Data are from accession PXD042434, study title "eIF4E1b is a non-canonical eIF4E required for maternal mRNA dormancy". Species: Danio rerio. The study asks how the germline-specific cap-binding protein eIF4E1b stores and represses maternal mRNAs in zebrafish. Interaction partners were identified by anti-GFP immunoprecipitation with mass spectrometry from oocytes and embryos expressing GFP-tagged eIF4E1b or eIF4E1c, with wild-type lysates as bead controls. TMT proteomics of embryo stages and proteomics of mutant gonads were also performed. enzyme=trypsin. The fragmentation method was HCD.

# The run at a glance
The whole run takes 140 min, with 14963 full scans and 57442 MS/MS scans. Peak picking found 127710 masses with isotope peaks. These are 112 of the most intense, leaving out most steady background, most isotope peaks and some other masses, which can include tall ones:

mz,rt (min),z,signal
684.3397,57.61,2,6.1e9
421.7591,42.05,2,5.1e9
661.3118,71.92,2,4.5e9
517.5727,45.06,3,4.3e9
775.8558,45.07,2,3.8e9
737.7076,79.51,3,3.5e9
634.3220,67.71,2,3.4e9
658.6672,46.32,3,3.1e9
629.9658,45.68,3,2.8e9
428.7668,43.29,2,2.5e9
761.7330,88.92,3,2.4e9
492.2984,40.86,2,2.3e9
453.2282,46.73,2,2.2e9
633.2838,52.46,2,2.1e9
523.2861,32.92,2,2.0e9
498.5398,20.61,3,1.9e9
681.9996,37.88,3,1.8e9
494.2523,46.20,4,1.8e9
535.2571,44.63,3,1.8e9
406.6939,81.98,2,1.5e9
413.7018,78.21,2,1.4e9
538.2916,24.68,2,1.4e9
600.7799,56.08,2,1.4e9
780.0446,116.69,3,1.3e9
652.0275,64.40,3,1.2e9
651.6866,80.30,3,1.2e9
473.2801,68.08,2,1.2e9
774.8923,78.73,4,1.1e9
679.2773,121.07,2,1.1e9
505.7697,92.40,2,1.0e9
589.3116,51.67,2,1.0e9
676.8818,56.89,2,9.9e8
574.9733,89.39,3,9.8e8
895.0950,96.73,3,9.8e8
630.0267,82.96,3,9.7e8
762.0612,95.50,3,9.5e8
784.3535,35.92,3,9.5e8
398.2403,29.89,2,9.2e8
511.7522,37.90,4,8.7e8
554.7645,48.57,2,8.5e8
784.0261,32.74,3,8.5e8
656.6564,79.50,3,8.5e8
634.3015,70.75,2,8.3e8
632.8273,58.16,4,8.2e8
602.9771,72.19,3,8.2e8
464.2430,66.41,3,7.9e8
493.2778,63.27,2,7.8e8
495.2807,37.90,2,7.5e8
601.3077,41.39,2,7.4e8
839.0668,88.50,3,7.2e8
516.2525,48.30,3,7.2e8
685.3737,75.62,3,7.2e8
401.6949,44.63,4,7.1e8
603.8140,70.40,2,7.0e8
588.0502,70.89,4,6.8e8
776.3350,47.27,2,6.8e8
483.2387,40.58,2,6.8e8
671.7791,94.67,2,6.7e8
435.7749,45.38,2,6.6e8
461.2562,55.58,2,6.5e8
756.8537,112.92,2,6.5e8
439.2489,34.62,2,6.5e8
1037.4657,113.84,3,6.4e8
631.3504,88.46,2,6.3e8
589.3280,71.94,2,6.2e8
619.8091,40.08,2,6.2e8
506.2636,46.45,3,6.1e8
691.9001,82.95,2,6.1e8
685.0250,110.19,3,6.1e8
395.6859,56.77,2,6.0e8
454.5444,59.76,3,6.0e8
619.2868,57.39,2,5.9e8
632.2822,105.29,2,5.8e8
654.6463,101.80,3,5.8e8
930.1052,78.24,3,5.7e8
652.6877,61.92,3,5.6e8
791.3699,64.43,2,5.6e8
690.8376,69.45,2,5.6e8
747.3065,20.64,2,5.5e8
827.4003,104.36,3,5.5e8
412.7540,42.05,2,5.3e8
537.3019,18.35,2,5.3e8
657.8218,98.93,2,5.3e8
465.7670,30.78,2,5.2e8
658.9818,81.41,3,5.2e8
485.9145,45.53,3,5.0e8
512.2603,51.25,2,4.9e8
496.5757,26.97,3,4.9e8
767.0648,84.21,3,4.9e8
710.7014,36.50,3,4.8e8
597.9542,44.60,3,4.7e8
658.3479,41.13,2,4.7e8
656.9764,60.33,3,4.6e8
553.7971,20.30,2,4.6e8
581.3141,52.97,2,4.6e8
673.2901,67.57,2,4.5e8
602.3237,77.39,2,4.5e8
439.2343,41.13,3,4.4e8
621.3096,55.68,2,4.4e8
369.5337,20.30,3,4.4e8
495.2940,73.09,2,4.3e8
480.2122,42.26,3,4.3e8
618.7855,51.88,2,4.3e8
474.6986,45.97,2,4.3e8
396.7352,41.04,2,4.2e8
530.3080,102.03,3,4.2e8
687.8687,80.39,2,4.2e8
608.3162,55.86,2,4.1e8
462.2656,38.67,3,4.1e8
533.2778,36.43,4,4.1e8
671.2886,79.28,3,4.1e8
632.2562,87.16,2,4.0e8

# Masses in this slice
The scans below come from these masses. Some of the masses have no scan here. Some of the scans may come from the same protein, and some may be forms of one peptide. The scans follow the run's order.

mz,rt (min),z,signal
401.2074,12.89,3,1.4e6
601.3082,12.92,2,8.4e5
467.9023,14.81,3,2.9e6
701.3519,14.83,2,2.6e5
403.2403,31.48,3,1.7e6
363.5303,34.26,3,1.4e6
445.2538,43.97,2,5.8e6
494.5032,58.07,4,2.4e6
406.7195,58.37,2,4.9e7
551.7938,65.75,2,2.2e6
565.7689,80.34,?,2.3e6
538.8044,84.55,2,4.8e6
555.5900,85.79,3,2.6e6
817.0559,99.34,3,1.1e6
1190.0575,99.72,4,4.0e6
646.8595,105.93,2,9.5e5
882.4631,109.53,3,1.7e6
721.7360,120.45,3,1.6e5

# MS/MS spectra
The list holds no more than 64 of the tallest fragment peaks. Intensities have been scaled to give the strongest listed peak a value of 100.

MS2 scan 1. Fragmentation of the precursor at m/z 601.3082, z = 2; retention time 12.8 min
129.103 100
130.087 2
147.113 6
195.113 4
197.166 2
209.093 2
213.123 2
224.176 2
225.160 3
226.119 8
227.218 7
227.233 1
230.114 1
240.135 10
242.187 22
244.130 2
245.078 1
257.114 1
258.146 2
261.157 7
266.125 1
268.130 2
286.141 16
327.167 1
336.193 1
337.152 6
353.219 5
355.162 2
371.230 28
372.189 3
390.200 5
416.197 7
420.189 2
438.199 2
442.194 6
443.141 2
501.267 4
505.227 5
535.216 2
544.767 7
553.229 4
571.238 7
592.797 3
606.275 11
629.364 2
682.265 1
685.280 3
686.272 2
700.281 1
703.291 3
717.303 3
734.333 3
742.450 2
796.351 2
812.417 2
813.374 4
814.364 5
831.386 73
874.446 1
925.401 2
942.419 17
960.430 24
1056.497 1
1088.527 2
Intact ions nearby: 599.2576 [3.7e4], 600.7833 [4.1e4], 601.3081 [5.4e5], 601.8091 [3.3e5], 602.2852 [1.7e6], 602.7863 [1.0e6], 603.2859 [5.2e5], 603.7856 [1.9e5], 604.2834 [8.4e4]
Fragment assignments: y1 +K (147.11) | y2 +N (261.16) | y3 +E (390.20) | y4 +D (505.23) | y5 +T (606.28) | y6 +Q (734.33) | y7 +P (831.39) | y7²⁺ (416.20) | y8 +E (960.43) | y9 +K (1088.53) | y9²⁺ (544.77) | b2 +LK (242.19) | b3 +E (371.23) | b7 (812.42) | y1-H2O (129.10) | y1-NH3 (130.09) | y2-NH3 (244.13) | y3-H2O (372.19) | y6-NH3 (717.30) | y7-H2O (813.37) | y7-NH3 (814.36) | y8-H2O (942.42) | b2-H2O (224.18) | b2-NH3 (225.16) | b3-H2O (353.22) | prec-NH3²⁺ (592.80) | PQ internal (226.12) | QT internal (230.11) | KE-H2O internal (240.14) | DE internal (245.08) | KE internal (258.15) | PQT internal (327.17) | EPQ-H2O internal (337.15) | EPQ internal (355.16) | PQTD internal (442.19) | PQTDE internal (571.24) | PQTDEN internal (685.28)
Ranking:
#1 LKEPQTDENK (0.99)

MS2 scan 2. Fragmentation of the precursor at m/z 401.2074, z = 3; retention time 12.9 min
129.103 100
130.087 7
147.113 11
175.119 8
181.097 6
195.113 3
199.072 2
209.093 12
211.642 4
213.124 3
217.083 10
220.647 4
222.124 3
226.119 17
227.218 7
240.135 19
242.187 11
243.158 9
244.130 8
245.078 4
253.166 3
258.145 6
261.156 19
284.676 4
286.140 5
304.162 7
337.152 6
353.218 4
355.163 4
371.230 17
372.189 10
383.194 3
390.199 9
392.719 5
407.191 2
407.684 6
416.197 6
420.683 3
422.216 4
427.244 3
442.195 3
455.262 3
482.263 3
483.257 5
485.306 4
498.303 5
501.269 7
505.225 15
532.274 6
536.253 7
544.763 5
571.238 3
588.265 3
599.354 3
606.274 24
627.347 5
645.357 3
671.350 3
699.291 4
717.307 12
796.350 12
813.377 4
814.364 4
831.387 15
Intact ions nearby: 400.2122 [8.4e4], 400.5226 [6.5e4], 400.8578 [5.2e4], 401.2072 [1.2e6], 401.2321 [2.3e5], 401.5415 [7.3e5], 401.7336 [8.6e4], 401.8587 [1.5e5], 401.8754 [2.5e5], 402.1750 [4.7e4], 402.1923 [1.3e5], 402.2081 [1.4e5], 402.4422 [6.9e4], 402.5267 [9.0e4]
Same neutral mass as scan 1, in a different charge state and at about the same time. Recurring here: scan 1's y1, y2, y3, y4, y5, y7, y7²⁺ and y9²⁺.
Fragment assignments: y1 +K (147.11) | y2 +N (261.16) | y3 +E (390.20) | y4 +D (505.23) | y5 +T (606.27) | y7 +PQ (831.39) | y7²⁺ (416.20) | y9²⁺ +KE (544.76) | b2 +LK (242.19) | b3 +E (371.23) | y1-H2O (129.10) | y1-NH3 (130.09) | y2-NH3 (244.13) | y3-H2O (372.19) | y5-H2O (588.27) | y6-NH3 (717.31) | y7-H2O (813.38) | y7-NH3 (814.36) | y7-H2O²⁺ (407.19) | y7-NH3²⁺ (407.68) | y9-NH3²⁺ (536.25) | b3-H2O (353.22) | EPQ-H2O internal (337.15) | EPQ internal (355.16) | PQTD internal (442.20) | KEPQ internal (483.26) | PQTDE internal (571.24)
Ranking:
#1 LKEPQTDENK (0.99)

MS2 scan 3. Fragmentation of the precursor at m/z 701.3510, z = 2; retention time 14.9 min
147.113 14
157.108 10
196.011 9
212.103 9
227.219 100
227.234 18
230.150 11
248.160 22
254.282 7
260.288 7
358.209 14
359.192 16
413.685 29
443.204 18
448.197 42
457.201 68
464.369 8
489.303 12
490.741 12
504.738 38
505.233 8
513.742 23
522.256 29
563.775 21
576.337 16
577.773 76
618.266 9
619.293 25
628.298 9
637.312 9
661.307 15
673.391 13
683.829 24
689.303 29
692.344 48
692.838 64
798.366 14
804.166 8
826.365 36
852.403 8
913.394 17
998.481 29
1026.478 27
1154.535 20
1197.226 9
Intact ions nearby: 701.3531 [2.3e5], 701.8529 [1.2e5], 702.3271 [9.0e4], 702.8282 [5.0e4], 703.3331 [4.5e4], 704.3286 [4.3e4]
Fragment assignments: y1 +K (147.11) | y2 +T (248.16) | y4 +LQ (489.30) | y5 +S (576.34) | b5 (618.27) | b6 +A (689.30) | b7 +H (826.37) | b7²⁺ (413.69) | b8 +S (913.39) | b8²⁺ (457.20) | b9 +L (1026.48) | b9²⁺ (513.74) | b10 +Q (1154.54) | b10²⁺ (577.77) | b11²⁺ +T (628.30) | y2-H2O (230.15) | y3-H2O (358.21) | y3-NH3 (359.19) | b8-H2O²⁺ (448.20) | b9-H2O²⁺ (504.74) | b9-NH3²⁺ (505.23) | b11-H2O²⁺ (619.29) | a6 (661.31) | a7 (798.37) | a9 (998.48) | prec-H2O²⁺ (692.34) | prec-NH3²⁺ (692.84)
Ranking:
#1 RNESMAHSLQTK (0.99)

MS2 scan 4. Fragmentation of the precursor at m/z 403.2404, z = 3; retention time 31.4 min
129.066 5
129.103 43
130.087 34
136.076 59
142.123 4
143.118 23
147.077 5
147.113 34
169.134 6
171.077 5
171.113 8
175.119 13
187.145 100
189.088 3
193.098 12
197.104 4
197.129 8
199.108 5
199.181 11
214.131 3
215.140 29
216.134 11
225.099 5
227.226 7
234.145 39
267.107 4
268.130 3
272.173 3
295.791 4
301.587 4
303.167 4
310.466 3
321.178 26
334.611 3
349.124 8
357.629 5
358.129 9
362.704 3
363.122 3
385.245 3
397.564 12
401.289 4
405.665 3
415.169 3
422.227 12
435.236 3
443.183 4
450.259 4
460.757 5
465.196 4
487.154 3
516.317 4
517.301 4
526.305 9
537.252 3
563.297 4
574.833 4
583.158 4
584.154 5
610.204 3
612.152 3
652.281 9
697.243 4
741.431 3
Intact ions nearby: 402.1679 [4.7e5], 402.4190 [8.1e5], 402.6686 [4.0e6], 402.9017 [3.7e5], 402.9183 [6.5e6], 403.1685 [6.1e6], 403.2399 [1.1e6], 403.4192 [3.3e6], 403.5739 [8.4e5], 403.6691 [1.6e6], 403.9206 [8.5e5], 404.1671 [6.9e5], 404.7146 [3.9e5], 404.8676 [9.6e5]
Fragment assignments: y1 +R (175.12) | y3 +LI (401.29) | y4 +D (516.32) | y6 +PQ (741.43) | y9²⁺ +GPR (526.31) | b2 +RG (214.13) | b4²⁺ +PR (234.15) | b8²⁺ (460.76) | b9²⁺ +I (517.30) | y6-NH3²⁺ (362.70) | b2-NH3 (197.10) | b4-NH3 (450.26) | prec-NH3³⁺ (397.56)
Ranking:
#1 RGPRPQDLIR (0.99)

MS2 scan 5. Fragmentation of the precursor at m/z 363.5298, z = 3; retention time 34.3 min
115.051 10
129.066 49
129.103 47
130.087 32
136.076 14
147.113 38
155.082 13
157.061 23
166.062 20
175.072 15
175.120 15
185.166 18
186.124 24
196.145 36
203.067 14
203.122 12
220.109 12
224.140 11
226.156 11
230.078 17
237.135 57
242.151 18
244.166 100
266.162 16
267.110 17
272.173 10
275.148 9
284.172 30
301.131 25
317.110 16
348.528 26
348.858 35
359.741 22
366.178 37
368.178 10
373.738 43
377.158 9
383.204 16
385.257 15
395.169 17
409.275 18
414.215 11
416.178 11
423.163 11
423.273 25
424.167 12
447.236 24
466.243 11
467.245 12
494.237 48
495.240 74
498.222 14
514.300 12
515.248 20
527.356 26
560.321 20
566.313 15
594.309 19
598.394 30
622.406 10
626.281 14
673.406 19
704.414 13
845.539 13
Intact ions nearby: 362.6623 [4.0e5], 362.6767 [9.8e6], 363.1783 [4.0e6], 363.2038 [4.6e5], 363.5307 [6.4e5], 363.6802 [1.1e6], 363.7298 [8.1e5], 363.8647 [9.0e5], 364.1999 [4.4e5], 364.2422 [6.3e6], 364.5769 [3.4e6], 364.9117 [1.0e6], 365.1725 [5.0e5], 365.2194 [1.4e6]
Fragment assignments: y1 +K (147.11) | y2 +H (284.17) | y3 +Y (447.24) | y4 +I (560.32) | y5 +L (673.41) | b2 +SD (203.07) | b3 +N (317.11) | b4 +V (416.18) | y1-H2O (129.10) | y1-NH3 (130.09) | y2-H2O (266.16) | a2 (175.07) | imm Y (136.08)
Ranking:
#1 SDNVLIYHK (0.99)

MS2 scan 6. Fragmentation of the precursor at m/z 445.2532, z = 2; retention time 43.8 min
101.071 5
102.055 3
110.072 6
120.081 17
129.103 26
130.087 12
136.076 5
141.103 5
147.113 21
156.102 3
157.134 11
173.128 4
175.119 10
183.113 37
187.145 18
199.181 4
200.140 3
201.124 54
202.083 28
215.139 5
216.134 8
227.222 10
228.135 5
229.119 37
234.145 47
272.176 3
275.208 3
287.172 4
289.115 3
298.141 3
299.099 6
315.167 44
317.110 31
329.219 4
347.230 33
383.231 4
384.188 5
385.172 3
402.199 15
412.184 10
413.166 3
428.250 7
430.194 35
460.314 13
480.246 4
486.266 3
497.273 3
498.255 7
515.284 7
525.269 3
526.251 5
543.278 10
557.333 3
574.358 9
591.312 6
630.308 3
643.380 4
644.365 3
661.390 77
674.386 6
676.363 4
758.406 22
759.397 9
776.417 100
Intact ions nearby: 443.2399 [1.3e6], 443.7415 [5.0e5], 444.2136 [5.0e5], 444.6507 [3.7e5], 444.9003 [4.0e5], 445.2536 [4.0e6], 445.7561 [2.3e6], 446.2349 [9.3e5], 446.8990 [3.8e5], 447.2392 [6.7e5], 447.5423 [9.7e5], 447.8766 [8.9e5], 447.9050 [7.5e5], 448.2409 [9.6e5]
Fragment assignments: y1 +K (147.11) | y2 +S (234.15) | y3 +L (347.23) | y4 +L (460.31) | y5 +N (574.36) | y6 +S (661.39) | y7 +D (776.42) | b2 +LD (229.12) | b4 +SN (430.19) | b5 +L (543.28) | y1-H2O (129.10) | y1-NH3 (130.09) | y2-H2O (216.13) | y3-H2O (329.22) | y5-NH3 (557.33) | y6-H2O (643.38) | y6-NH3 (644.37) | y7-H2O (758.41) | y7-NH3 (759.40) | b3-H2O (298.14) | b4-H2O (412.18) | b4-NH3 (413.17) | b5-H2O (525.27) | b5-NH3 (526.25) | a2 (201.12) | a4 (402.20) | a5 (515.28) | NL-CO internal (200.14) | SN internal (202.08) | NL internal (228.14) | DSN-H2O internal (299.10) | SNL internal (315.17) | DSN internal (317.11) | SNLL internal (428.25)
Ranking:
#1 LDSNLLSK (0.99)

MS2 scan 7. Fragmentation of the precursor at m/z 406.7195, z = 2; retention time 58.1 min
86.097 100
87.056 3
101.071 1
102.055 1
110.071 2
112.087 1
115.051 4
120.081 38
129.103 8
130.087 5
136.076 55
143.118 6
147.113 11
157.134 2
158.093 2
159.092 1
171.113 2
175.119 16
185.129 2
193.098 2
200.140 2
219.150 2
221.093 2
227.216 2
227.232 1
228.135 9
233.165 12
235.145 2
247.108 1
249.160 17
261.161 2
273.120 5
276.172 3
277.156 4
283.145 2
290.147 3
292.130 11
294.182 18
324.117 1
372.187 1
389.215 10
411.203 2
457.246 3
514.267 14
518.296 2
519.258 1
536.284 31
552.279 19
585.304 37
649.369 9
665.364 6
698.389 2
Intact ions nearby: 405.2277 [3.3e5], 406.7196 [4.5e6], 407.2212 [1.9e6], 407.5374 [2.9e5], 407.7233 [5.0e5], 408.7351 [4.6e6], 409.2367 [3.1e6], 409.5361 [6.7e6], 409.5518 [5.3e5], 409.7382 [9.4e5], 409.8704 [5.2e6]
Fragment assignments: y1 +K (147.11) | y2 +F (294.18) | y3 +Y (457.25) | y4 +G (514.27) | y5 +A (585.30) | y6 +I (698.39) | b2 +GG (115.05) | b3 +I (228.14) | b6 +AGY (519.26) | y1-H2O (129.10) | y1-NH3 (130.09) | y2-H2O (276.17) | y2-NH3 (277.16) | a2 (87.06) | a3 (200.14) | GI-CO internal (143.12) | IA-CO internal (157.13) | GI internal (171.11) | IA internal (185.13) | GY-CO internal (193.10) | GY internal (221.09) | AGY internal (292.13) | imm L/I (86.10) | imm F (120.08) | imm Y (136.08)
Ranking:
#1 GGIAGYFK (0.99)

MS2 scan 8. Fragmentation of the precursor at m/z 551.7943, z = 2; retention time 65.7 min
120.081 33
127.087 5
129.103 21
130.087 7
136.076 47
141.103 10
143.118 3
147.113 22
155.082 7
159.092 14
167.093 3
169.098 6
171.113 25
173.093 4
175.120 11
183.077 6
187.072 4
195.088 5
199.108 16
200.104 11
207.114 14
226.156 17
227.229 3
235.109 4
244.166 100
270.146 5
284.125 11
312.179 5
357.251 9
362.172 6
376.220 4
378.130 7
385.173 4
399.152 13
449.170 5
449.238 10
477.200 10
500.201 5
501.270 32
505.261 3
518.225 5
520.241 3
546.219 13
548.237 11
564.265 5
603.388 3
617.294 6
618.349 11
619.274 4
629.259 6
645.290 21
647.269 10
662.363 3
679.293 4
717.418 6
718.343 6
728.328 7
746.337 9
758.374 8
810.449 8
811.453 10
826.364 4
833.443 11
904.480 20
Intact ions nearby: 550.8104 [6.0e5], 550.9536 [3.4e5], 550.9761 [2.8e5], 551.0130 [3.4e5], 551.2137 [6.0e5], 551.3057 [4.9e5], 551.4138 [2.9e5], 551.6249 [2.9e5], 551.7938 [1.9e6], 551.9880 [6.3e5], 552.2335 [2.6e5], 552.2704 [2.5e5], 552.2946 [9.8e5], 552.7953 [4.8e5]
Fragment assignments: y1 +K (147.11) | y2 +P (244.17) | y3 +I (357.25) | y5 +FV (603.39) | y7 +DD (833.44) | y8 +A (904.48) | y9²⁺ +P (501.27) | b2 +TP (199.11) | b3 +A (270.15) | b4 +D (385.17) | b5 +D (500.20) | b6 +F (647.27) | b7 +V (746.34) | y1-H2O (129.10) | y1-NH3 (130.09) | y2-H2O (226.16) | b6-H2O (629.26) | b7-H2O (728.33) | a2 (171.11) | a6 (619.27) | a7 (718.34) | PA-CO internal (141.10) | PA internal (169.10) | AD internal (187.07) | PAD internal (284.13) | DFV internal (362.17) | DDF internal (378.13) | PADD internal (399.15) | ADDF internal (449.17) | DDFV internal (477.20) | PADDF internal (546.22) | PADDFV internal (645.29) | imm F (120.08)
Ranking:
#1 TPADDFVIPK (0.99)

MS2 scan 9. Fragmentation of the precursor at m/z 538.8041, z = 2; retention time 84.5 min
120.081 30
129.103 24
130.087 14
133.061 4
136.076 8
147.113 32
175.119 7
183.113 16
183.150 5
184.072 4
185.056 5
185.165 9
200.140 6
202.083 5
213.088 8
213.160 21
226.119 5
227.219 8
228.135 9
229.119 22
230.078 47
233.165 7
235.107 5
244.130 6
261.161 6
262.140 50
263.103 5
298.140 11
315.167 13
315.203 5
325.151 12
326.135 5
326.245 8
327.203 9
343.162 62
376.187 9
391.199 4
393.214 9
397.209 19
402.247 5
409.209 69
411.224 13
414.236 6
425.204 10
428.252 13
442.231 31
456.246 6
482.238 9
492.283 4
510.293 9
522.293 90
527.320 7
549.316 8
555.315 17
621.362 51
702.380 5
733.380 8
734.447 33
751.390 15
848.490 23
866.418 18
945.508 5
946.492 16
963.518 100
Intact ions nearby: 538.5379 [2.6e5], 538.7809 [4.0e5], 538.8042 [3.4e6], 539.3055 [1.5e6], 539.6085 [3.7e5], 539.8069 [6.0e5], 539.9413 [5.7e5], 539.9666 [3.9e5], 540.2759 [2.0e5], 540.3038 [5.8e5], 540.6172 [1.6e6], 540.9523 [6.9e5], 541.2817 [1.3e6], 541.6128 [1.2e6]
Fragment assignments: none made
Ranking: no confident match

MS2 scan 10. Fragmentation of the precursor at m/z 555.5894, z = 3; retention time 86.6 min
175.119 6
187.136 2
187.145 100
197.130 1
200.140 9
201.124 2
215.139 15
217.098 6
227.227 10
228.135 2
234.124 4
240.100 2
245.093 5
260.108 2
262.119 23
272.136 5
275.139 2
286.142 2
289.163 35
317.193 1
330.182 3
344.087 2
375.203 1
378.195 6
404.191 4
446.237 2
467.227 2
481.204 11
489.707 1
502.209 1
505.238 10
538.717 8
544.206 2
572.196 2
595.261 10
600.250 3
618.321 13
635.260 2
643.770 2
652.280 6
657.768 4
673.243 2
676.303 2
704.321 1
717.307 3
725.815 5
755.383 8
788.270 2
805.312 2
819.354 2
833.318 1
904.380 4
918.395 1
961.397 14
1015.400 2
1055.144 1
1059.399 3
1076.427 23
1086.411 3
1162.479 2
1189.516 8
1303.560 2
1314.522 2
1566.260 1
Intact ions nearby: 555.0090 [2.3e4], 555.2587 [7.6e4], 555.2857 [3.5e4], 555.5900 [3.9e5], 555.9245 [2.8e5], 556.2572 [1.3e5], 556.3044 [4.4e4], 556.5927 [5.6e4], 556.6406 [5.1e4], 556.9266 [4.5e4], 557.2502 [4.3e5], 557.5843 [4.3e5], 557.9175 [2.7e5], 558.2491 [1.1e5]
Fragment assignments: y1 +R (175.12) | y2 +N (289.16) | y3 +D (404.19) | y4 +T (505.24) | y5 +L (618.32) | y6 +H (755.38) | y6²⁺ (378.20) | y7 +C[+45.9877] (904.38) | y8 +G (961.40) | y8²⁺ (481.20) | y9 +D (1076.43) | y9²⁺ (538.72) | y10 +I (1189.52) | y10²⁺ (595.26) | y11 +N (1303.56) | y11²⁺ (652.28) | y12²⁺ +F (725.82) | b2 +TI (215.14) | y2-NH3 (272.14) | y9-NH3 (1059.40) | y11-NH3²⁺ (643.77) | y12-NH3²⁺ (717.31) | b2-H2O (197.13) | a2 (187.15) | NI-CO internal (200.14) | NI internal (228.14) | FN-CO internal (234.12) | FN internal (262.12) | IDG internal (286.14) | GC[+45.9877]H internal (344.09) | IFN internal (375.20) | HLTD internal (467.23)
Ranking:
#1 TIFNIDGC[+45.9877]HLTDNR (0.90)

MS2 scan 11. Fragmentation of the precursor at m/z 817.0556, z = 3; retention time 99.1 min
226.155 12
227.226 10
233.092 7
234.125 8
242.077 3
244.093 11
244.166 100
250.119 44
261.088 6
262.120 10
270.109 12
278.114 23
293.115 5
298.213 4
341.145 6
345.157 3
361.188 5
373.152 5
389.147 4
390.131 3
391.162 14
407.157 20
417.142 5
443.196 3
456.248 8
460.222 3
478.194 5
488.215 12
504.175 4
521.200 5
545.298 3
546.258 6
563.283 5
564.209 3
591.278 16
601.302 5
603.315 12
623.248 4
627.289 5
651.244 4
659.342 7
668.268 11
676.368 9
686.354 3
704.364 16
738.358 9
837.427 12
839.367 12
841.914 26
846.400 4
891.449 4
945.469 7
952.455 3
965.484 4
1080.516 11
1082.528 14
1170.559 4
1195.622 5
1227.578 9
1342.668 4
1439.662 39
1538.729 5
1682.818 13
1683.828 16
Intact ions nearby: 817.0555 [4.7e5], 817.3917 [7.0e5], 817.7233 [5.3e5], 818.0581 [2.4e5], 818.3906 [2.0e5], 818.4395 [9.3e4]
Fragment assignments: y2 +PK (244.17) | y4 +PD (456.25) | y5 +F (603.32) | y7 +QD (846.40) | y8 +V (945.47) | y9 +H (1082.53) | y10 +I (1195.62) | y15 (1682.82) | y15²⁺ (841.91) | y16²⁺ +V (891.45) | b2 +NY (278.11) | b3 +E (407.16) | b4 +N (521.20) | b5 +F (668.27) | y2-H2O (226.16) | b2-NH3 (261.09) | b3-H2O (389.15) | b3-NH3 (390.13) | b4-NH3 (504.18) | b5-NH3 (651.24) | a2 (250.12) | NF-CO internal (234.13) | EN internal (244.09) | NF internal (262.12) | PGD internal (270.11) | YE internal (293.12) | PGDA internal (341.15) | NFV internal (361.19) | ENF-H2O internal (373.15) | ENF internal (391.16) | QDFP internal (488.22) | PGDAFI internal (601.30) | y15 13C (1683.83)
Ranking:
#1 NYENFVPGDAFIHVQDFPDPK (0.99)

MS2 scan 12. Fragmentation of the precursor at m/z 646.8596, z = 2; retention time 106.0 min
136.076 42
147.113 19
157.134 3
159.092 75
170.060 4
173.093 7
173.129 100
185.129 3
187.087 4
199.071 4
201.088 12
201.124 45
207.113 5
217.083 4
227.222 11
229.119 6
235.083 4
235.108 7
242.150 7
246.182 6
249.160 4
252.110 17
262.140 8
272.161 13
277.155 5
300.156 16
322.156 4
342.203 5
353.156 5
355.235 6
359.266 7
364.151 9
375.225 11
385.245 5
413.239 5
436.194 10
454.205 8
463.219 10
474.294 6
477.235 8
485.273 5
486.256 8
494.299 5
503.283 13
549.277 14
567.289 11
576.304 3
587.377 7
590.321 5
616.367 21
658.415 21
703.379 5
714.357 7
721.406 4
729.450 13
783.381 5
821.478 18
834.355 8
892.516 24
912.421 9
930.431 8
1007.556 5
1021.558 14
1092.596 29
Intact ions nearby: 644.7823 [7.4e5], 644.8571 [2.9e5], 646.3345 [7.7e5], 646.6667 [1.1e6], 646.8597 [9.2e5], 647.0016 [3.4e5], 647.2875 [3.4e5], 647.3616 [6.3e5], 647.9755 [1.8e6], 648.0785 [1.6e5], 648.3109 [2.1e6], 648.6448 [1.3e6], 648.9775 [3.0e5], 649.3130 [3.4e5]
Fragment assignments: y1 +K (147.11) | y2 +D (262.14) | y3 +L (375.23) | y4 +Q (503.28) | y5 +L (616.37) | y6 +L (729.45) | y7 +Y (892.52) | y8 +E (1021.56) | y9 +A (1092.60) | b2 +SL (201.12) | b3 +A (272.16) | y4-H2O (485.27) | y4-NH3 (486.26) | a2 (173.13) | LA-CO internal (157.13) | AE-CO internal (173.09) | LA internal (185.13) | AE internal (201.09) | LD internal (229.12) | LQ internal (242.15) | YL-CO internal (249.16) | YL internal (277.16) | LLQ internal (355.24) | AEY internal (364.15) | LAEY internal (477.24) | imm Y (136.08)
Ranking:
#1 SLAEYLLQLDK (0.99)

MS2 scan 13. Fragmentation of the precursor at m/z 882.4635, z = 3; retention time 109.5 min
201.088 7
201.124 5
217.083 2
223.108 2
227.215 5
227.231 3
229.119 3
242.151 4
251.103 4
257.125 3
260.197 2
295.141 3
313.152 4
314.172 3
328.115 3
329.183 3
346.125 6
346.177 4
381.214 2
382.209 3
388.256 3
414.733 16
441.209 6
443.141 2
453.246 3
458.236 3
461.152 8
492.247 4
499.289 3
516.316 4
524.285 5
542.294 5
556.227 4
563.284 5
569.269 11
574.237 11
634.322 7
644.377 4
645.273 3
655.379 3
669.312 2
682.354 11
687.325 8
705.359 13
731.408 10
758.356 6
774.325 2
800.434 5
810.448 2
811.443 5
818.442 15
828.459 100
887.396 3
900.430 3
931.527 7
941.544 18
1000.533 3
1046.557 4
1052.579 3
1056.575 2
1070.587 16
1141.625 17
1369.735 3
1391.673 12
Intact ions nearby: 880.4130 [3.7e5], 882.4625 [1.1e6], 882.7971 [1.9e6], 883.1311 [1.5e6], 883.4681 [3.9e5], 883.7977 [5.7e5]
Fragment assignments: y2 +IK (260.20) | y3 +Q (388.26) | y4 +Q (516.32) | y5 +Q (644.38) | y6 +S (731.41) | y7 +P (828.46) | y7²⁺ (414.73) | y8 +L (941.54) | y9 +E (1070.59) | y10 +A (1141.63) | y12 +DI (1369.74) | b2 +YS (251.10) | b4 +LQ (492.25) | b5 +A (563.28) | b6 +A (634.32) | b7 +A (705.36) | b8 +I (818.44) | b9 +L (931.53) | b10 +D (1046.56) | b13 +TED (1391.67) | y4-NH3 (499.29) | y7-H2O (810.45) | y9-H2O (1052.58) | b3-H2O (346.18) | b8-H2O (800.43) | a2 (223.11) | AE internal (201.09) | SL internal (201.12) | DT internal (217.08) | LD internal (229.12) | LQ internal (242.15) | QQ internal (257.13) | PSQ-H2O internal (295.14) | PSQ internal (313.15) | IAE internal (314.17) | DTE-H2O internal (328.12) | SLQ internal (329.18) | DTE internal (346.13) | PSQQ internal (441.21) | DTED internal (461.15) | PSQQQ internal (569.27) | PSQQQI internal (682.35)
Ranking:
#1 YSLQAAAILDTEDIAELPSQQQIK (0.99)

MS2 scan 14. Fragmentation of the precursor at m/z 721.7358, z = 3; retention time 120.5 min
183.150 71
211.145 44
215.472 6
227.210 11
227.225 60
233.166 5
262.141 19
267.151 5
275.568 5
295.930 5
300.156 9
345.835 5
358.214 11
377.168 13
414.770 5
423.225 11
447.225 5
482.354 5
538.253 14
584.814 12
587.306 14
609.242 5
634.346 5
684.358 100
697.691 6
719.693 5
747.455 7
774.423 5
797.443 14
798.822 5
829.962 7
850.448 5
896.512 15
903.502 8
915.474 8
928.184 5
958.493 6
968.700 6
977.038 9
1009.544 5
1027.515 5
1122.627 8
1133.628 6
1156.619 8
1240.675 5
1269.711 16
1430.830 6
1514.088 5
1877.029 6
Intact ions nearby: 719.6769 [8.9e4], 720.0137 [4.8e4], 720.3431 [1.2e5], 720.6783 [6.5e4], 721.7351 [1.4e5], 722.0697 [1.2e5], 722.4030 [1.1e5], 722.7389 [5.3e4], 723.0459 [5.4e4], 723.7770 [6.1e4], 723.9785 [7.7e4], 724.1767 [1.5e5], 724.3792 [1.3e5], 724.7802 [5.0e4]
Fragment assignments: y2 +DK (262.14) | y3 +D (377.17) | y5 +PL (587.31) | y6 +P (684.36) | y7 +L (797.44) | y8 +V (896.51) | y15²⁺ (829.96) | y16²⁺ +F (903.50) | y17²⁺ +F (977.04) | b2 +PL (211.15) | b3 +F (358.21) | b10²⁺ (584.81) | b11²⁺ +V (634.35) | a2 (183.15) | DLA internal (300.16) | PPLD internal (423.23) | FDLA internal (447.23) | PPLDD internal (538.25)
Ranking:
#1 PLFFDLALNHVVLPPLDDK (0.99)

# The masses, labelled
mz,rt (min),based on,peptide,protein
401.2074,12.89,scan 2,LKEPQTDENK,srp68
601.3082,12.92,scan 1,LKEPQTDENK,srp68
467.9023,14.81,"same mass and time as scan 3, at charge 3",RNESMAHSLQTK,srp68
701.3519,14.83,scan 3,RNESMAHSLQTK,srp68
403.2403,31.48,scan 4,RGPRPQDLIR,srp68
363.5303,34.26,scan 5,SDNVLIYHK,fut9b.5
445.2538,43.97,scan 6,LDSNLLSK,srp68
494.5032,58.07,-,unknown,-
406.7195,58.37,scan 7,GGIAGYFK,srp68
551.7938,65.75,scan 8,TPADDFVIPK,fut9b.5
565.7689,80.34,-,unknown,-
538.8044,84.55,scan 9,unknown,-
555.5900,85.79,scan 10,TIFNIDGC[+45.9877]HLTDNR,fut9b.5
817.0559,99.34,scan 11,NYENFVPGDAFIHVQDFPDPK,fut9b.5
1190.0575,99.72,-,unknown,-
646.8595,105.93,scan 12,SLAEYLLQLDK,fut9b.5
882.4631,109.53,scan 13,YSLQAAAILDTEDIAELPSQQQIK,srp68
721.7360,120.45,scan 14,PLFFDLALNHVVLPPLDDK,srp68

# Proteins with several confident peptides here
- Scans 1, 2, 3, 4, 6, 7, 13 and 14: 7 peptides of Signal recognition particle subunit SRP68 (srp68, A7YYE9). These scans cover residues 362-393, 492-515, 529-536, 554-572 and 579-586 of its 593 residues.
- Scans 5, 8, 10, 11 and 12: 5 peptides of Fucosyltransferase (fut9b.5, A0A8M1NDU4). These scans cover residues 72-85, 91-99, 163-172 and 267-298 of its 355 residues.